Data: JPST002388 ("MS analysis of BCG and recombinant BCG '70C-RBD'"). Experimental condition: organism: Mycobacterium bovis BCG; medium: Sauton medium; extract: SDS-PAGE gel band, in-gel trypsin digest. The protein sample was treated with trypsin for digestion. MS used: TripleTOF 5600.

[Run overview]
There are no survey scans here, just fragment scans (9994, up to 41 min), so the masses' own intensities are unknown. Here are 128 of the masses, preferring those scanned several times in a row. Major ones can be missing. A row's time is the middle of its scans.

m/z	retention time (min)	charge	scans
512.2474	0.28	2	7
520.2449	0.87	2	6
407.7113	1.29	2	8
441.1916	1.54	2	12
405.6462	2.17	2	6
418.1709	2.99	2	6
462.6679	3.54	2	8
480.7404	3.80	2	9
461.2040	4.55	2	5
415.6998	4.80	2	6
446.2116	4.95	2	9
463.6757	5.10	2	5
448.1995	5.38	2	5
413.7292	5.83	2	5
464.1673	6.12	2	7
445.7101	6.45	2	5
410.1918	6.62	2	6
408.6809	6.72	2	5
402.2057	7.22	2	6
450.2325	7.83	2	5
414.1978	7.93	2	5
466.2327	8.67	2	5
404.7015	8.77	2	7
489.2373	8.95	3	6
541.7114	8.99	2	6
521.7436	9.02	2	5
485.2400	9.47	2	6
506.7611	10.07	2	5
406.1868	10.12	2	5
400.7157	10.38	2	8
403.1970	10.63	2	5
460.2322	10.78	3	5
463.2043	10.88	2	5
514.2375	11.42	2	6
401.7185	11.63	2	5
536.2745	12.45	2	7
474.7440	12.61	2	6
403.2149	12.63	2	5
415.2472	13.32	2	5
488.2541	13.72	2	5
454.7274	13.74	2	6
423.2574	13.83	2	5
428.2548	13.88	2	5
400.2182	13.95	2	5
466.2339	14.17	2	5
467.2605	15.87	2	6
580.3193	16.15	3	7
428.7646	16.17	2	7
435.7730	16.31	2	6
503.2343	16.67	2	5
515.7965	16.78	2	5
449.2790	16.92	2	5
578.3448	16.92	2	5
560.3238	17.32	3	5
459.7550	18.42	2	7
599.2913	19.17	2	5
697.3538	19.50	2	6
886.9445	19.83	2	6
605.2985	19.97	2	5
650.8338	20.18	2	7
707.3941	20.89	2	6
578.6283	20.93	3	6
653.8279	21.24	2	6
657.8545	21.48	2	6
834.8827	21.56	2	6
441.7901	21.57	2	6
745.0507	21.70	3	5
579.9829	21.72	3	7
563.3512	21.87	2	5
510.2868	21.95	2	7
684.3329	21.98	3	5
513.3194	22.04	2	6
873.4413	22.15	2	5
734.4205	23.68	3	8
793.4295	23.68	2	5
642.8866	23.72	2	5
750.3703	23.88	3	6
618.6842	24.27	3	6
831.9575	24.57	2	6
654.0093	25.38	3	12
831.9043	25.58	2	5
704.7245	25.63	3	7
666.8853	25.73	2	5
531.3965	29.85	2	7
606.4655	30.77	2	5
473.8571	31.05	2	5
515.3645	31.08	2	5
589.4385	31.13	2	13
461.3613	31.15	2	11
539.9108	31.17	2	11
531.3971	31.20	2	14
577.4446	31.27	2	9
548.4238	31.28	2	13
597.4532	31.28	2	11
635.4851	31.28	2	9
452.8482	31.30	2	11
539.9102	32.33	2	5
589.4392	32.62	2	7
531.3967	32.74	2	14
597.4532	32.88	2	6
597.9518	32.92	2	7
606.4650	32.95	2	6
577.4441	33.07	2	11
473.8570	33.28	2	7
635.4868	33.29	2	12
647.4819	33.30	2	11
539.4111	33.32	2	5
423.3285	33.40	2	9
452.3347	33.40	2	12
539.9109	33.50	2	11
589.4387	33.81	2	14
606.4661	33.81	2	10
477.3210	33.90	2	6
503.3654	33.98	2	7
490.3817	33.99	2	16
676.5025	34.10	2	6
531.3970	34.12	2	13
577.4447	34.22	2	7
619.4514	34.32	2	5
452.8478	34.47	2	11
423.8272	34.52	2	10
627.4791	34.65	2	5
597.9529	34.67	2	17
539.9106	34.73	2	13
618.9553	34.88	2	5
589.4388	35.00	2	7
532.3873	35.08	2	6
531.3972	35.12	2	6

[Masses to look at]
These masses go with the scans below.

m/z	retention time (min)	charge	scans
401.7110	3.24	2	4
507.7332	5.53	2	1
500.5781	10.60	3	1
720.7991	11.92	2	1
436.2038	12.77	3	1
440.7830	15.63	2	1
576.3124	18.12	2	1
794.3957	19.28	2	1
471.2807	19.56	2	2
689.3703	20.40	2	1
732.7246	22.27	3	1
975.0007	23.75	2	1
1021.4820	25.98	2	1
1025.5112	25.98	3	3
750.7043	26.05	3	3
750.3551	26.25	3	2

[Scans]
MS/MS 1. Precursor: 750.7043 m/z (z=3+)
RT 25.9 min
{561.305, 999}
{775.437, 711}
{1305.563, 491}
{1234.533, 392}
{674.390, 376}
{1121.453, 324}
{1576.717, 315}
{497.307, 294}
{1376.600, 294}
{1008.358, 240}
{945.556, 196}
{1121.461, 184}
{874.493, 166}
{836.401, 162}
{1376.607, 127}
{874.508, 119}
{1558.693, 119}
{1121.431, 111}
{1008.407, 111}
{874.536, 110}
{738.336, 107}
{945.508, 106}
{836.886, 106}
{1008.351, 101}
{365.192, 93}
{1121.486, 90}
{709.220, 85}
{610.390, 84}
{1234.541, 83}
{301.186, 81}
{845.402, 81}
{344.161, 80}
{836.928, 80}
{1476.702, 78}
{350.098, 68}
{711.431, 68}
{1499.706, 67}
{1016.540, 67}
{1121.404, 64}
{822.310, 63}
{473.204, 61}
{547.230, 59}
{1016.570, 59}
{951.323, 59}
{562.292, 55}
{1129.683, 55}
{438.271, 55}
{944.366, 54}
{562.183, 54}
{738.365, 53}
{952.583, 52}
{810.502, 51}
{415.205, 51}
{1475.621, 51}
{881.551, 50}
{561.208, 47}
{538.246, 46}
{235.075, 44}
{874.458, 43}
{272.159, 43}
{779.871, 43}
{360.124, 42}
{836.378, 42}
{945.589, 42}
First choice: MSDPDM[Dioxidation]IEGIIAAVTIPVM[Oxidation]AK (likely); else M[Dioxidation]SDPDMIEGIIAAVTIPVM[Oxidation]AK (long shot)
The doubt is over which residue is modified.
Explained peaks for the first candidate: 365.192 (y3+) | 561.305 (y5+) | 674.390 (y6+) | 775.437 (y7+) | 874.508 (y8+) | 945.556 (y9+) | 1016.570 (y10+) | 1129.683 (y11+) | 1016.540 (y19++) | 709.220 (b6+) | 822.310 (b7+) | 951.323 (b8+) | 1008.358 (b9+) | 1121.453 (b10+) | 1234.533 (b11+) | 1305.563 (b12+) | 1376.607 (b13+) | 1576.717 (b15+) | 301.186 (y3-CH4SO+) | 497.307 (y5-CH4SO+) | 610.390 (y6-CH4SO+) | 711.431 (y7-CH4SO+) | 810.502 (y8-CH4SO+) | 881.551 (y9-CH4SO+) | 952.583 (y10-CH4SO+) | 1558.693 (b15-H2O+) | 272.159 (int. AVT) | 344.161 (int. PVM[Oxidation]) | 415.205 (int. PVM[Oxidation]A)

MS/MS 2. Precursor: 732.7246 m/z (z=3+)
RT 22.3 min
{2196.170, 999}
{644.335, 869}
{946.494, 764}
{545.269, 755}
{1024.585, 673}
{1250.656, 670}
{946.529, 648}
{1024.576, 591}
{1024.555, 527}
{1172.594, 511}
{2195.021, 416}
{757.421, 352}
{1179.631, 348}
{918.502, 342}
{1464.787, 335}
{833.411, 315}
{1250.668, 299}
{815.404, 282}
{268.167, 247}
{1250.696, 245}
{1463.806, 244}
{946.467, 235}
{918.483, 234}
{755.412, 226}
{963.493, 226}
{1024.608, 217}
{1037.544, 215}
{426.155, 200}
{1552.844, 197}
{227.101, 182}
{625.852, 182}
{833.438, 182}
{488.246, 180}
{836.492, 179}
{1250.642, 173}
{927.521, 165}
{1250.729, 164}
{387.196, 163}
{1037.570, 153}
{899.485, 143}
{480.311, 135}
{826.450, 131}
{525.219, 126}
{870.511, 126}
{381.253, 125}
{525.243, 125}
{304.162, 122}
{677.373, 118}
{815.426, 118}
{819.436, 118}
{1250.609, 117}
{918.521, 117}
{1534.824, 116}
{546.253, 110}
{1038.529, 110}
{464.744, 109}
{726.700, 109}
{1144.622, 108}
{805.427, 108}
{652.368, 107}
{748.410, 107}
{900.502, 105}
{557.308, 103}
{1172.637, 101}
First choice: IREEFASIPEPGLIVGTPDR (near certain)
Explained peaks: 387.196 (y3+) | 488.246 (y4+) | 545.269 (y5+) | 644.335 (y6+) | 757.421 (y7+) | 870.511 (y8+) | 927.521 (y9+) | 1024.576 (y10+) | 1250.668 (y12+) | 625.852 (y12++) | 899.485 (y17++) | 833.411 (b7+) | 946.494 (b8+) | 1172.594 (b10+) | 1552.844 (b14+) | 826.450 (b15++) | 815.404 (b7-H2O+) | 464.744 (b8-H2O++) | 1534.824 (b14-H2O+) | 805.427 (a7+) | 918.502 (a8+) | 2196.170 (p+) | 268.167 (int. PGL) | 381.253 (int. PGLI) | 480.311 (int. PGLIV)

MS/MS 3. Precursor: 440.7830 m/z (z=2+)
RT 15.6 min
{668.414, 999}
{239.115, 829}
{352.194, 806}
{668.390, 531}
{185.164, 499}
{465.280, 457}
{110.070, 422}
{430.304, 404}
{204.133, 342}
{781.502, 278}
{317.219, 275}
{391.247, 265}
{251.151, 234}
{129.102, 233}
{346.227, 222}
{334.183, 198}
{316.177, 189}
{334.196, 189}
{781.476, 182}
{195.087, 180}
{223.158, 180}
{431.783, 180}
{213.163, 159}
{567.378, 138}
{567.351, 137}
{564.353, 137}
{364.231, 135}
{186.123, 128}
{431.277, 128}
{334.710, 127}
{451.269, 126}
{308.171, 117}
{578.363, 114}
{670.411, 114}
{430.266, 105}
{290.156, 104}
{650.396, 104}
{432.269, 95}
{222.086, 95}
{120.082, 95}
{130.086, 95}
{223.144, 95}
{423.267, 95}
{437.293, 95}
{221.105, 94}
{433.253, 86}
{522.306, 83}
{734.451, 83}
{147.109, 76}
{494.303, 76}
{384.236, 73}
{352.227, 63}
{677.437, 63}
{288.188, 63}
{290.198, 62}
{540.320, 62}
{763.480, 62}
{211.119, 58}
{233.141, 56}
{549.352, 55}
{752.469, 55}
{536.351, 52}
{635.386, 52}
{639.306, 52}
First choice: VLTHLLGK (near certain)
Explained peaks: 147.109 (y1+) | 204.133 (y2+) | 317.219 (y3+) | 430.304 (y4+) | 567.351 (y5+) | 668.414 (y6+) | 334.710 (y6++) | 781.502 (y7+) | 391.247 (y7++) | 213.163 (b2+) | 451.269 (b4+) | 564.353 (b5+) | 677.437 (b6+) | 734.451 (b7+) | 129.102 (y1-H2O+) | 130.086 (y1-NH3+) | 186.123 (y2-H2O+) | 650.396 (y6-H2O+) | 763.480 (y7-H2O+) | 433.253 (b4-H2O+) | 185.164 (a2+) | 423.267 (a4+) | 536.351 (a5+) | 431.783 (p-H2O++) | 432.269 (p-NH3++) | 211.119 (int. TH-CO) | 221.105 (int. TH-H2O) | 223.158 (int. HL-CO) | 239.115 (int. TH) | 251.151 (int. HL) | 334.183 (int. LTH-H2O) | 352.194 (int. LTH) | 364.231 (int. HLL) | 465.280 (int. LTHL) | 110.070 (immonium H)

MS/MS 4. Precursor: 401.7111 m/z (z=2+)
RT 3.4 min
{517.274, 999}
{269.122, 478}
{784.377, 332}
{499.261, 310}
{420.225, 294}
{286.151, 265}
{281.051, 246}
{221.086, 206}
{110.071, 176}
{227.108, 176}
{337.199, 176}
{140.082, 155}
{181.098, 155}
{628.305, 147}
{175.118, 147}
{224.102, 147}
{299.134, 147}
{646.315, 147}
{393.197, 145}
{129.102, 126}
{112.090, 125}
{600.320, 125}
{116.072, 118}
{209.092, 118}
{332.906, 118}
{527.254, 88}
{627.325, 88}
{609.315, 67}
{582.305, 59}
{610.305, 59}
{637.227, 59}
First choice: ERPSGTR (very likely)
Explained peaks: 175.118 (y1+) | 420.225 (y4+) | 517.274 (y5+) | 337.199 (y6++) | 286.151 (b2+) | 527.254 (b5+) | 628.305 (b6+) | 499.261 (y5-H2O+) | 269.122 (b2-NH3+) | 227.108 (b4-NH3++) | 610.305 (b6-H2O+) | 600.320 (a6+) | 393.197 (p-NH3++) | 112.090 (immonium R-NH3)

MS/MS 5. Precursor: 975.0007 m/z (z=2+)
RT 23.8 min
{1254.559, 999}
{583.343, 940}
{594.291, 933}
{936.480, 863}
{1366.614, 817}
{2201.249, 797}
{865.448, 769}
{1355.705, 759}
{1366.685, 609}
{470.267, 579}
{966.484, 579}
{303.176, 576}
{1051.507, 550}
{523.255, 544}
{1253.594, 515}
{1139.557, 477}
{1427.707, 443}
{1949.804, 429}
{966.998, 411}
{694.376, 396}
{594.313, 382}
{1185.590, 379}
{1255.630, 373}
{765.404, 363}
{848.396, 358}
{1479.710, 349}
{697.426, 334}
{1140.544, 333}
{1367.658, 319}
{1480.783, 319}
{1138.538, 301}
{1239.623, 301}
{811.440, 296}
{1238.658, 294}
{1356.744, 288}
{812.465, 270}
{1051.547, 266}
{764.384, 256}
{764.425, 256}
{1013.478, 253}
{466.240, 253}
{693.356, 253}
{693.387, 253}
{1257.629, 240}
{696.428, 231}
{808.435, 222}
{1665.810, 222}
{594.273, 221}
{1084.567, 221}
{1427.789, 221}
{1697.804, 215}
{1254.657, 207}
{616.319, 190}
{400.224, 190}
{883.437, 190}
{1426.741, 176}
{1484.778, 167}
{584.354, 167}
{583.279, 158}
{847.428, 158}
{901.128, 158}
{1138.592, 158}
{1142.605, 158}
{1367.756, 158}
First choice: AIVDALLDSDATAVAGYGAR (near certain)
Explained peaks: 303.176 (y3+) | 466.240 (y4+) | 523.255 (y5+) | 594.291 (y6+) | 693.356 (y7+) | 764.425 (y8+) | 865.448 (y9+) | 936.480 (y10+) | 1051.507 (y11+) | 1138.538 (y12+) | 1253.594 (y13+) | 1366.685 (y14+) | 1479.710 (y15+) | 1665.810 (y17+) | 470.267 (b5+) | 583.343 (b6+) | 696.428 (b7+) | 811.440 (b8+) | 1013.478 (b10+) | 1084.567 (b11+) | 1185.590 (b12+) | 1355.705 (b14+) | 1426.741 (b15+) | 847.428 (y9-H2O+) | 848.396 (y9-NH3+) | 1238.658 (b13-H2O+) | 966.484 (p-NH3++) | 584.354 (b6+ 13C) | 966.998 (p-NH3++ 13C)

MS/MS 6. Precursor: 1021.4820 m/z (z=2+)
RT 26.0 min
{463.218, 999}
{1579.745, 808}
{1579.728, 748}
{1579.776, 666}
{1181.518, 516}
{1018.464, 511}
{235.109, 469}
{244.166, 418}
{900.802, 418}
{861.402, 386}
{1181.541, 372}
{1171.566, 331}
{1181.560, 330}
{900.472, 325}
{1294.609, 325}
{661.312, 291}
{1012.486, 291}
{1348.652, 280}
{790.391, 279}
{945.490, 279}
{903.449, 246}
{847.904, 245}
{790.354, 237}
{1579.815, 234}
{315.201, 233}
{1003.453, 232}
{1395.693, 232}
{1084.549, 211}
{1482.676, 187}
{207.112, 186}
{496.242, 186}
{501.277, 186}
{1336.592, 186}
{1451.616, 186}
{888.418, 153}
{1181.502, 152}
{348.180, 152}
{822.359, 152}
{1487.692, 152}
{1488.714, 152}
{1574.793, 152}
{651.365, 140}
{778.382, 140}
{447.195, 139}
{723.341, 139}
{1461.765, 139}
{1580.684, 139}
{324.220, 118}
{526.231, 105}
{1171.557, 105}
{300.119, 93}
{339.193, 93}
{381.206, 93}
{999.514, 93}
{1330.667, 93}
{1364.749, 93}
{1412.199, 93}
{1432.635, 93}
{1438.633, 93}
First choice: YAIDPSTLYDELC[Carbamidomethyl]WAPK (near certain)
Explained peaks: 244.166 (y2+) | 315.201 (y3+) | 501.277 (y4+) | 661.312 (y5+) | 903.449 (y7+) | 1018.464 (y8+) | 1181.541 (y9+) | 1294.609 (y10+) | 1395.693 (y11+) | 1482.676 (y12+) | 1579.745 (y13+) | 790.391 (y13++) | 847.904 (y14++) | 235.109 (b2+) | 348.180 (b3+) | 463.218 (b4+) | 861.402 (b8+) | 207.112 (a2+) | 1012.486 (p-H2O++) | 300.119 (int. DPS)

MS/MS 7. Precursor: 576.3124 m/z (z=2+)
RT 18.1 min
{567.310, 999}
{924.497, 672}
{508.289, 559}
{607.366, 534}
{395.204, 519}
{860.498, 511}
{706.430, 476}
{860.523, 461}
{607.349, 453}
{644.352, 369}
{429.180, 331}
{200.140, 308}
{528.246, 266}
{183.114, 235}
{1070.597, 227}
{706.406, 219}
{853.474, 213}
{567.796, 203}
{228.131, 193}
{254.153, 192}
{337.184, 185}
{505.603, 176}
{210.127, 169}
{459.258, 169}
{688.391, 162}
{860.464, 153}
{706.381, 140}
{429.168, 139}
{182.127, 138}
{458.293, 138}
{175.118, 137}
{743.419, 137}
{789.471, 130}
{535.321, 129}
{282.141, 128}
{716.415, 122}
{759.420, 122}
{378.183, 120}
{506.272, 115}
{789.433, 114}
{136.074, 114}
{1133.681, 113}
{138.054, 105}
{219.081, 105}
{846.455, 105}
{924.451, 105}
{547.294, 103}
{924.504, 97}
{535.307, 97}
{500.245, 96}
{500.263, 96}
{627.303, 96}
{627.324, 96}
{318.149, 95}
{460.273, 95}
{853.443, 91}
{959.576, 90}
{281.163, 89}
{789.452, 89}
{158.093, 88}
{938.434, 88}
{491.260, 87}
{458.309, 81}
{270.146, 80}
First choice: QVAM[Oxidation]VVLGYR (near certain)
Explained peaks: 175.118 (y1+) | 395.204 (y3+) | 508.289 (y4+) | 607.349 (y5+) | 706.430 (y6+) | 853.474 (y7+) | 924.497 (y8+) | 228.131 (b2+) | 644.352 (b6+) | 158.093 (y1-NH3+) | 378.183 (y3-NH3+) | 491.260 (y4-NH3+) | 789.471 (y7-CH4SO+) | 860.498 (y8-CH4SO+) | 959.576 (y9-CH4SO+) | 210.127 (b2-H2O+) | 281.163 (b3-H2O+) | 282.141 (b3-NH3+) | 429.180 (b4-NH3+) | 528.246 (b5-NH3+) | 627.324 (b6-NH3+) | 200.140 (a2+) | 567.310 (p-H2O++) | 567.796 (p-NH3++) | 219.081 (int. AM[Oxidation]) | 318.149 (int. VAM[Oxidation]) | 459.258 (int. M[Oxidation]VVL) | 136.074 (immonium Y)

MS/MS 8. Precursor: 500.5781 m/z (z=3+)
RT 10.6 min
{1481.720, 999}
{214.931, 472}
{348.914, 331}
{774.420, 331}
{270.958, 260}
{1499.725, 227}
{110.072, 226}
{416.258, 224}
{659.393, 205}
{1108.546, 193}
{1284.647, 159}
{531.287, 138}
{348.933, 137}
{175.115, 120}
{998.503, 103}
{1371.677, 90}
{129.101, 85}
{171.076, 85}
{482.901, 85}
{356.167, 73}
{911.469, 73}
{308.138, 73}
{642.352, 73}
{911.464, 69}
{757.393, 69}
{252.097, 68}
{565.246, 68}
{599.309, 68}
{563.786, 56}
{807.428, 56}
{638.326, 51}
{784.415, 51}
First choice: QSSAQSHDKDLQR (near certain)
Explained peaks: 175.115 (y1+) | 416.258 (y3+) | 531.287 (y4+) | 659.393 (y5+) | 774.420 (y6+) | 911.469 (y7+) | 998.503 (y8+) | 563.786 (y9++) | 599.309 (y10++) | 1284.647 (y11+) | 1371.677 (y12+) | 642.352 (y5-NH3+) | 757.393 (y6-NH3+) | 1108.546 (y9-H2O+) | 356.167 (b4-H2O+) | 1499.725 (p+) | 110.072 (immonium H)

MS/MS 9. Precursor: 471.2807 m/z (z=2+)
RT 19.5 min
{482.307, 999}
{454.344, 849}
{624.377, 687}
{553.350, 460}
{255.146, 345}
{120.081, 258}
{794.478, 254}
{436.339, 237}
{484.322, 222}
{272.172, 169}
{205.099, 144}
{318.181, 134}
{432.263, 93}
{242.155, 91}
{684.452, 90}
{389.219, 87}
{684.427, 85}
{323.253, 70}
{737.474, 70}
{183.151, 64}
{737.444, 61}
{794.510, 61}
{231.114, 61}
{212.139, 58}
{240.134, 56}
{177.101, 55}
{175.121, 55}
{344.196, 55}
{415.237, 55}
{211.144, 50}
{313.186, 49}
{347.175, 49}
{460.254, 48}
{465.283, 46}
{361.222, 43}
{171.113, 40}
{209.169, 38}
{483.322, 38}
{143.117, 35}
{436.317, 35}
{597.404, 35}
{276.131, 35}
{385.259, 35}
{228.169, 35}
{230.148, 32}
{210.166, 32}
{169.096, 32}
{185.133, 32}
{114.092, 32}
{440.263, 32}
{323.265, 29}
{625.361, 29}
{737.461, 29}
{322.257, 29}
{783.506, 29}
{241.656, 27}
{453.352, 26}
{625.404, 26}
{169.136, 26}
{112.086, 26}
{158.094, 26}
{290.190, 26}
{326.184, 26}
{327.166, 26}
First choice: FGLAAPLPR (near certain)
Explained peaks: 175.121 (y1+) | 272.172 (y2+) | 385.259 (y3+) | 482.307 (y4+) | 241.656 (y4++) | 553.350 (y5+) | 624.377 (y6+) | 737.461 (y7+) | 794.478 (y8+) | 205.099 (b2+) | 318.181 (b3+) | 389.219 (b4+) | 460.254 (b5+) | 158.094 (y1-NH3+) | 255.146 (y2-NH3+) | 465.283 (y4-NH3+) | 177.101 (a2+) | 290.190 (a3+) | 361.222 (a4+) | 432.263 (a5+) | 143.117 (int. GL-CO) | 169.096 (int. AP) | 171.113 (int. GL) | 183.151 (int. PL-CO) | 211.144 (int. PL) | 240.134 (int. AAP) | 313.186 (int. GLAA) | 112.086 (immonium R-NH3) | 120.081 (immonium F)

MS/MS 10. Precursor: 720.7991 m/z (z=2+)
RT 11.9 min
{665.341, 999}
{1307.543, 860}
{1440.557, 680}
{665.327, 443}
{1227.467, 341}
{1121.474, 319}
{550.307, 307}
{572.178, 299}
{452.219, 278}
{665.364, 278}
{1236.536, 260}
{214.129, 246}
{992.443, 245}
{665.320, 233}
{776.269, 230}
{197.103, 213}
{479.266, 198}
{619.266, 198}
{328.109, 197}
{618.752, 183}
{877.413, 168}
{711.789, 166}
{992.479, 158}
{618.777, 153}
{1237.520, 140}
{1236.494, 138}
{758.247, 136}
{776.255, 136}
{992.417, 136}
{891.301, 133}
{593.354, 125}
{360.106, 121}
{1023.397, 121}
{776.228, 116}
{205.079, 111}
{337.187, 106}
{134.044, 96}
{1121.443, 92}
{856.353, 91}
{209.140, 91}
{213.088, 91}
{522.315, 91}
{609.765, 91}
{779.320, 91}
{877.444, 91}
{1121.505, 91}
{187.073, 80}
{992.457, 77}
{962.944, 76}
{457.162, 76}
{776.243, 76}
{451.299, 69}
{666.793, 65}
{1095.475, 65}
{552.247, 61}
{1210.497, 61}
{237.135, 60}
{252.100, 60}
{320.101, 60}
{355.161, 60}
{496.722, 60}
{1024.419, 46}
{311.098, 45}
First choice: GRPPAADPDDEDAD (near certain)
Explained peaks: 134.044 (y1+) | 205.079 (y2+) | 320.101 (y3+) | 776.255 (y7+) | 891.301 (y8+) | 1227.467 (y12+) | 214.129 (b2+) | 479.266 (b5+) | 550.307 (b6+) | 665.341 (b7+) | 877.413 (b9+) | 992.443 (b10+) | 496.722 (b10++) | 1121.474 (b11+) | 1236.494 (b12+) | 618.752 (b12++) | 1307.543 (b13+) | 187.073 (y2-H2O+) | 758.247 (y7-H2O+) | 197.103 (b2-NH3+) | 552.247 (b11-H2O++) | 609.765 (b12-H2O++) | 522.315 (a6+) | 711.789 (p-H2O++) | 213.088 (int. DP) | 328.109 (int. DPD) | 337.187 (int. PPAA) | 355.161 (int. PAAD) | 360.106 (int. DDE) | 572.178 (int. PDDED)

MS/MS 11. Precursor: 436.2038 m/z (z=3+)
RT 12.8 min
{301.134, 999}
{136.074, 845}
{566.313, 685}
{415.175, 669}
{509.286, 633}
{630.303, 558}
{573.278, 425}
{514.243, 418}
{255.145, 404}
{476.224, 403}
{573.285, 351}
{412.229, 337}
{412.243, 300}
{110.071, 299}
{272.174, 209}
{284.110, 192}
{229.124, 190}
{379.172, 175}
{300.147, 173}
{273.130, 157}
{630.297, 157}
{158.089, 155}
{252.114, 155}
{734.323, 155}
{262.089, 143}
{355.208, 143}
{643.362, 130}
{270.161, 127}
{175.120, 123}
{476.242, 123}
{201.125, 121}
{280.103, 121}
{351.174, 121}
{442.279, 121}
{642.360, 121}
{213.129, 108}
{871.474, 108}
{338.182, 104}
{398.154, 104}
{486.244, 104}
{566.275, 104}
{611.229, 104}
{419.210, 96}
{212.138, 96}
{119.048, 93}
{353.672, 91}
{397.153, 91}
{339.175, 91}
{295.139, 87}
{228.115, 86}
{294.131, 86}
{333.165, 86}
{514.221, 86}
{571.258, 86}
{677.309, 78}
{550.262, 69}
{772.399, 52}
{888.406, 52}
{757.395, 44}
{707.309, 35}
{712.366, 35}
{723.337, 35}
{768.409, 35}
First choice: YHNVYGPGM[Oxidation]PR (near certain)
Explained peaks: 175.120 (y1+) | 272.174 (y2+) | 419.210 (y3+) | 476.224 (y4+) | 573.278 (y5+) | 630.303 (y6+) | 301.134 (b2+) | 415.175 (b3+) | 514.243 (b4+) | 677.309 (b5+) | 734.323 (b6+) | 888.406 (b8+) | 158.089 (y1-NH3+) | 255.145 (y2-NH3+) | 355.208 (y3-CH4SO+) | 412.229 (y4-CH4SO+) | 509.286 (y5-CH4SO+) | 566.313 (y6-CH4SO+) | 398.154 (b3-NH3+) | 273.130 (a2+) | 486.244 (a4+) | 252.114 (int. HN) | 351.174 (int. HNV) | 110.071 (immonium H) | 136.074 (immonium Y)

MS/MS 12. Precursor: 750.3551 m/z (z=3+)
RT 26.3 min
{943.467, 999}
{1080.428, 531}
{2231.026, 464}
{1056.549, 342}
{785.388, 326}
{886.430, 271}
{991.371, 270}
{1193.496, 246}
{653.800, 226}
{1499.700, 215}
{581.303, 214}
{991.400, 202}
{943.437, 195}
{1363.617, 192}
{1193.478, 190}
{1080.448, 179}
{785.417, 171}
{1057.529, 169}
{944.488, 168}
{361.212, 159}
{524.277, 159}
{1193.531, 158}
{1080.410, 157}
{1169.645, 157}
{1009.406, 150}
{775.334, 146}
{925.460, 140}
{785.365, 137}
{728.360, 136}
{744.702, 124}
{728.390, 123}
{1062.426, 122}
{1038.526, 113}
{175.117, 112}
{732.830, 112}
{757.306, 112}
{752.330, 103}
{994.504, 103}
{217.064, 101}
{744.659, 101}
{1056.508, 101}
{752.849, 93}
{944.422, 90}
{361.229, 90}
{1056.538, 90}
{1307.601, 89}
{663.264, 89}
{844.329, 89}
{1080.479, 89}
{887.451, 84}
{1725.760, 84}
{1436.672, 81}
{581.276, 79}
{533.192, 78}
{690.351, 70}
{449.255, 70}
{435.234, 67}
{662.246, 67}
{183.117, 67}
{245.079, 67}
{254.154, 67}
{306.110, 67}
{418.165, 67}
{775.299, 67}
First choice: C[Carbamidomethyl]TGVDELSM[Oxidation]ALLGTGFGYSVR (near certain)
Explained peaks: 175.117 (y1+) | 361.212 (y3+) | 524.277 (y4+) | 581.303 (y5+) | 728.360 (y6+) | 785.388 (y7+) | 886.430 (y8+) | 943.467 (y9+) | 1056.549 (y10+) | 1169.645 (y11+) | 994.504 (y19++) | 418.165 (b4+) | 533.192 (b5+) | 662.246 (b6+) | 775.334 (b7+) | 1009.406 (b9+) | 1080.428 (b10+) | 1193.531 (b11+) | 1363.617 (b13+) | 1725.760 (b17+) | 925.460 (y9-H2O+) | 1038.526 (y10-H2O+) | 785.417 (y15-H2O++) | 757.306 (b7-H2O+) | 844.329 (b8-H2O+) | 991.400 (b9-H2O+) | 1062.426 (b10-H2O+) | 744.702 (p-NH3+++) | 245.079 (int. DE) | 306.110 (int. SM[Oxidation]A)

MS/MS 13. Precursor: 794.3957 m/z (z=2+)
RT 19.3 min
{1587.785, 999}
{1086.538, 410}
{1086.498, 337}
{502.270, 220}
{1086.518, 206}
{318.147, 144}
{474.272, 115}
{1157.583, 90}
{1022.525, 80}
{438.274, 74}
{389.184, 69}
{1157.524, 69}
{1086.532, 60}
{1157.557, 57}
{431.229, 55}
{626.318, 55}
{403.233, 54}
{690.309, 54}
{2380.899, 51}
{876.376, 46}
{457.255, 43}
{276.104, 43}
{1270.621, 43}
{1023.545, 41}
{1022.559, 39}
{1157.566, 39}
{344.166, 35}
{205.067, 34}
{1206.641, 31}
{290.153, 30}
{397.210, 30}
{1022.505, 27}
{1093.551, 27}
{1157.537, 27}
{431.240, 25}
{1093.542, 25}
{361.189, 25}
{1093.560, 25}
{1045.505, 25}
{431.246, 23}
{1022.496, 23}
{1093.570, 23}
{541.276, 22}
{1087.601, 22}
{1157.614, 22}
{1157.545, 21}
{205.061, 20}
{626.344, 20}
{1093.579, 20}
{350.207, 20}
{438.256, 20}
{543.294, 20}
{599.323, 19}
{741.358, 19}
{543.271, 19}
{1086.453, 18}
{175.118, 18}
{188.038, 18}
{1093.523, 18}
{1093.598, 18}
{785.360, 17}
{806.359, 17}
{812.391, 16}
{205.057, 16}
First choice: GM[Oxidation]LLAPLADM[Oxidation]PAEAR (near certain)
Explained peaks: 175.118 (y1+) | 543.294 (y5+) | 690.309 (y6+) | 876.376 (y8+) | 1086.518 (y10+) | 1157.566 (y11+) | 1270.621 (y12+) | 205.061 (b2+) | 318.147 (b3+) | 431.229 (b4+) | 502.270 (b5+) | 599.323 (b6+) | 1045.505 (b10+) | 626.318 (y6-CH4SO+) | 741.358 (y7-CH4SO+) | 812.391 (y8-CH4SO+) | 1022.525 (y10-CH4SO+) | 1093.560 (y11-CH4SO+) | 1206.641 (y12-CH4SO+) | 438.274 (b5-CH4SO+) | 290.153 (a3+) | 403.233 (a4+) | 474.272 (a5+) | 1587.785 (p+) | 397.210 (int. PLAD) | 1023.545 (y10-CH4SO+ 13C)

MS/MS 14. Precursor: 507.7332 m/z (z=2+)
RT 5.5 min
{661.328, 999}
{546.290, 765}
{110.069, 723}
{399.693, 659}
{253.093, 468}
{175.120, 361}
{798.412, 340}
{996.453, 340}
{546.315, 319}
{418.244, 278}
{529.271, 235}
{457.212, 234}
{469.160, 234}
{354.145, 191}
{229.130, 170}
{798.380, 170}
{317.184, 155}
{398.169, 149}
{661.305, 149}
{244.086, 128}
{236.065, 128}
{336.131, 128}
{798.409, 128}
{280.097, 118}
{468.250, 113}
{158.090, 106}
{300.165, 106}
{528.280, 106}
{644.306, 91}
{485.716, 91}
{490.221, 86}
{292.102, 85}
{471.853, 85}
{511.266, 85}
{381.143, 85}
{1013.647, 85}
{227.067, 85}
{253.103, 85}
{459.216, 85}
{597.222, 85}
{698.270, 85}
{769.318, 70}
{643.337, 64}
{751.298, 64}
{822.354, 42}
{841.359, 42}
First choice: TDHDQTAAR (near certain)
Explained peaks: 175.120 (y1+) | 317.184 (y3+) | 418.244 (y4+) | 546.290 (y5+) | 661.328 (y6+) | 798.380 (y7+) | 399.693 (y7++) | 457.212 (y8++) | 354.145 (b3+) | 469.160 (b4+) | 597.222 (b5+) | 698.270 (b6+) | 769.318 (b7+) | 158.090 (y1-NH3+) | 229.130 (y2-NH3+) | 300.165 (y3-NH3+) | 528.280 (y5-H2O+) | 529.271 (y5-NH3+) | 643.337 (y6-H2O+) | 644.306 (y6-NH3+) | 336.131 (b3-H2O+) | 751.298 (b7-H2O+) | 822.354 (b8-H2O+) | 253.093 (int. DH) | 381.143 (int. HDQ) | 110.069 (immonium H)

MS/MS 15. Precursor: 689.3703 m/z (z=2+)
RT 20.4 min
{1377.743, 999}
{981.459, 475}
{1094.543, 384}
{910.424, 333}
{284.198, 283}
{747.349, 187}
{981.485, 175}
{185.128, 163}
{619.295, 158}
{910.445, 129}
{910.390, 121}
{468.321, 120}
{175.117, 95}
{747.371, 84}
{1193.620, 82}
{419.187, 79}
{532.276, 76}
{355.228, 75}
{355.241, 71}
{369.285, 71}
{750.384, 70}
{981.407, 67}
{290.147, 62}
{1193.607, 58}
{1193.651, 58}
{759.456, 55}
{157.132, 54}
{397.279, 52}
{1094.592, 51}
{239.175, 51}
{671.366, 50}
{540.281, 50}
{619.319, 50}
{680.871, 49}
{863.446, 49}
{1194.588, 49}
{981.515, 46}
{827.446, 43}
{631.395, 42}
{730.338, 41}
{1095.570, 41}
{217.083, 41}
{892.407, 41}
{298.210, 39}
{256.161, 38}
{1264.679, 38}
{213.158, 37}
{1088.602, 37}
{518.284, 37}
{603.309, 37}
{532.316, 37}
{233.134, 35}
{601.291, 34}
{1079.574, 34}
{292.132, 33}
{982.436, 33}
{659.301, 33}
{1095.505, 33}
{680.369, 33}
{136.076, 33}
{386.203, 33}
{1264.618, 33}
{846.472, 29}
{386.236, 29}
First choice: IAVLAYQSLEDR (near certain)
Explained peaks: 175.117 (y1+) | 290.147 (y2+) | 419.187 (y3+) | 532.276 (y4+) | 619.295 (y5+) | 747.371 (y6+) | 910.424 (y7+) | 981.459 (y8+) | 1094.543 (y9+) | 1193.620 (y10+) | 1264.679 (y11+) | 185.128 (b2+) | 284.198 (b3+) | 397.279 (b4+) | 468.321 (b5+) | 631.395 (b6+) | 759.456 (b7+) | 846.472 (b8+) | 1088.602 (b10+) | 601.291 (y5-H2O+) | 730.338 (y6-NH3+) | 892.407 (y7-H2O+) | 157.132 (a2+) | 369.285 (a4+) | 680.369 (p-H2O++) | 680.871 (p-NH3++) | 1377.743 (p+) | 213.158 (int. VL) | 292.132 (int. YQ) | 355.241 (int. AVLA) | 136.076 (immonium Y)

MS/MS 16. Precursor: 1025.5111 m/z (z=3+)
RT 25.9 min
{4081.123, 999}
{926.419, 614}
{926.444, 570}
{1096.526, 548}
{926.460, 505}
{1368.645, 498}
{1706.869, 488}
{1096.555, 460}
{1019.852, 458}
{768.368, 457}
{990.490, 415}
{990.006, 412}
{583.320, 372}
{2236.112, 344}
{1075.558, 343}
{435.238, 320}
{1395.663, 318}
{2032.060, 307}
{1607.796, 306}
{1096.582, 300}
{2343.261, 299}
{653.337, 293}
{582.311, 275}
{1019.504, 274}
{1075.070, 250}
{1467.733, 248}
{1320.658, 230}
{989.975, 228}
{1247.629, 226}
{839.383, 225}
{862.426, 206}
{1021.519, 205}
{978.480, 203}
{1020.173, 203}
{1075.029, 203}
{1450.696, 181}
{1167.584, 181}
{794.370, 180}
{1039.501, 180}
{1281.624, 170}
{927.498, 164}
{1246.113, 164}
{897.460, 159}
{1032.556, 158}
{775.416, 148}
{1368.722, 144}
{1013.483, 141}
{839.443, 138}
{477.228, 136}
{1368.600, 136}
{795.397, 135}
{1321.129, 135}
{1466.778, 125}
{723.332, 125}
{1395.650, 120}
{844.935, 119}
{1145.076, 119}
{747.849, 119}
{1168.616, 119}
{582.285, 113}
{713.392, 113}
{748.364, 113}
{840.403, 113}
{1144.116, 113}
First choice: AFTAVEEHQGPVEVLVSNAGLSADAFLM[Oxidation]R (near certain)
Explained peaks: 435.238 (y3+) | 582.311 (y4+) | 653.337 (y5+) | 768.368 (y6+) | 839.383 (y7+) | 926.444 (y8+) | 1039.501 (y9+) | 1096.555 (y10+) | 1281.624 (y12+) | 1368.645 (y13+) | 1467.733 (y14+) | 748.364 (b7+) | 1013.483 (b9+) | 1167.584 (b11+) | 1395.650 (b13+) | 747.849 (b14++) | 1607.796 (b15+) | 1706.869 (b16+) | 897.460 (b17++) | 990.006 (b19++) | 1075.070 (b21++) | 2236.112 (b22+) | 1320.658 (b26++) | 1450.696 (b28++) | 775.416 (y7-CH4SO+) | 1021.519 (y9-H2O+) | 1032.556 (y10-CH4SO+) | 795.397 (b15-H2O++) | 844.935 (b16-H2O++) | 1145.076 (b23-H2O++) | 1019.504 (p-H2O+++) | 1019.852 (p-NH3+++) | 1020.173 (p-NH3+++ 13C) | 1075.558 (b21++ 13C)

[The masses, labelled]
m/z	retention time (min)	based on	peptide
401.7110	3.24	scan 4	ERPSGTR
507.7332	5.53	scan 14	TDHDQTAAR
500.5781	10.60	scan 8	QSSAQSHDKDLQR
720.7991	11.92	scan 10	GRPPAADPDDEDAD
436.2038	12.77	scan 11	YHNVYGPGM[Oxidation]PR
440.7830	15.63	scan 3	VLTHLLGK
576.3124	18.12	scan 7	QVAM[Oxidation]VVLGYR
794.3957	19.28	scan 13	GM[Oxidation]LLAPLADM[Oxidation]PAEAR
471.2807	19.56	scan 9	FGLAAPLPR
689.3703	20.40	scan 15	IAVLAYQSLEDR
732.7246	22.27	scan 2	IREEFASIPEPGLIVGTPDR
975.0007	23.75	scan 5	AIVDALLDSDATAVAGYGAR
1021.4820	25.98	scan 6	YAIDPSTLYDELC[Carbamidomethyl]WAPK
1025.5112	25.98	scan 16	AFTAVEEHQGPVEVLVSNAGLSADAFLM[Oxidation]R
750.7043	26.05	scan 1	MSDPDM[Dioxidation]IEGIIAAVTIPVM[Oxidation]AK (site uncertain)
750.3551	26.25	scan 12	C[Carbamidomethyl]TGVDELSM[Oxidation]ALLGTGFGYSVR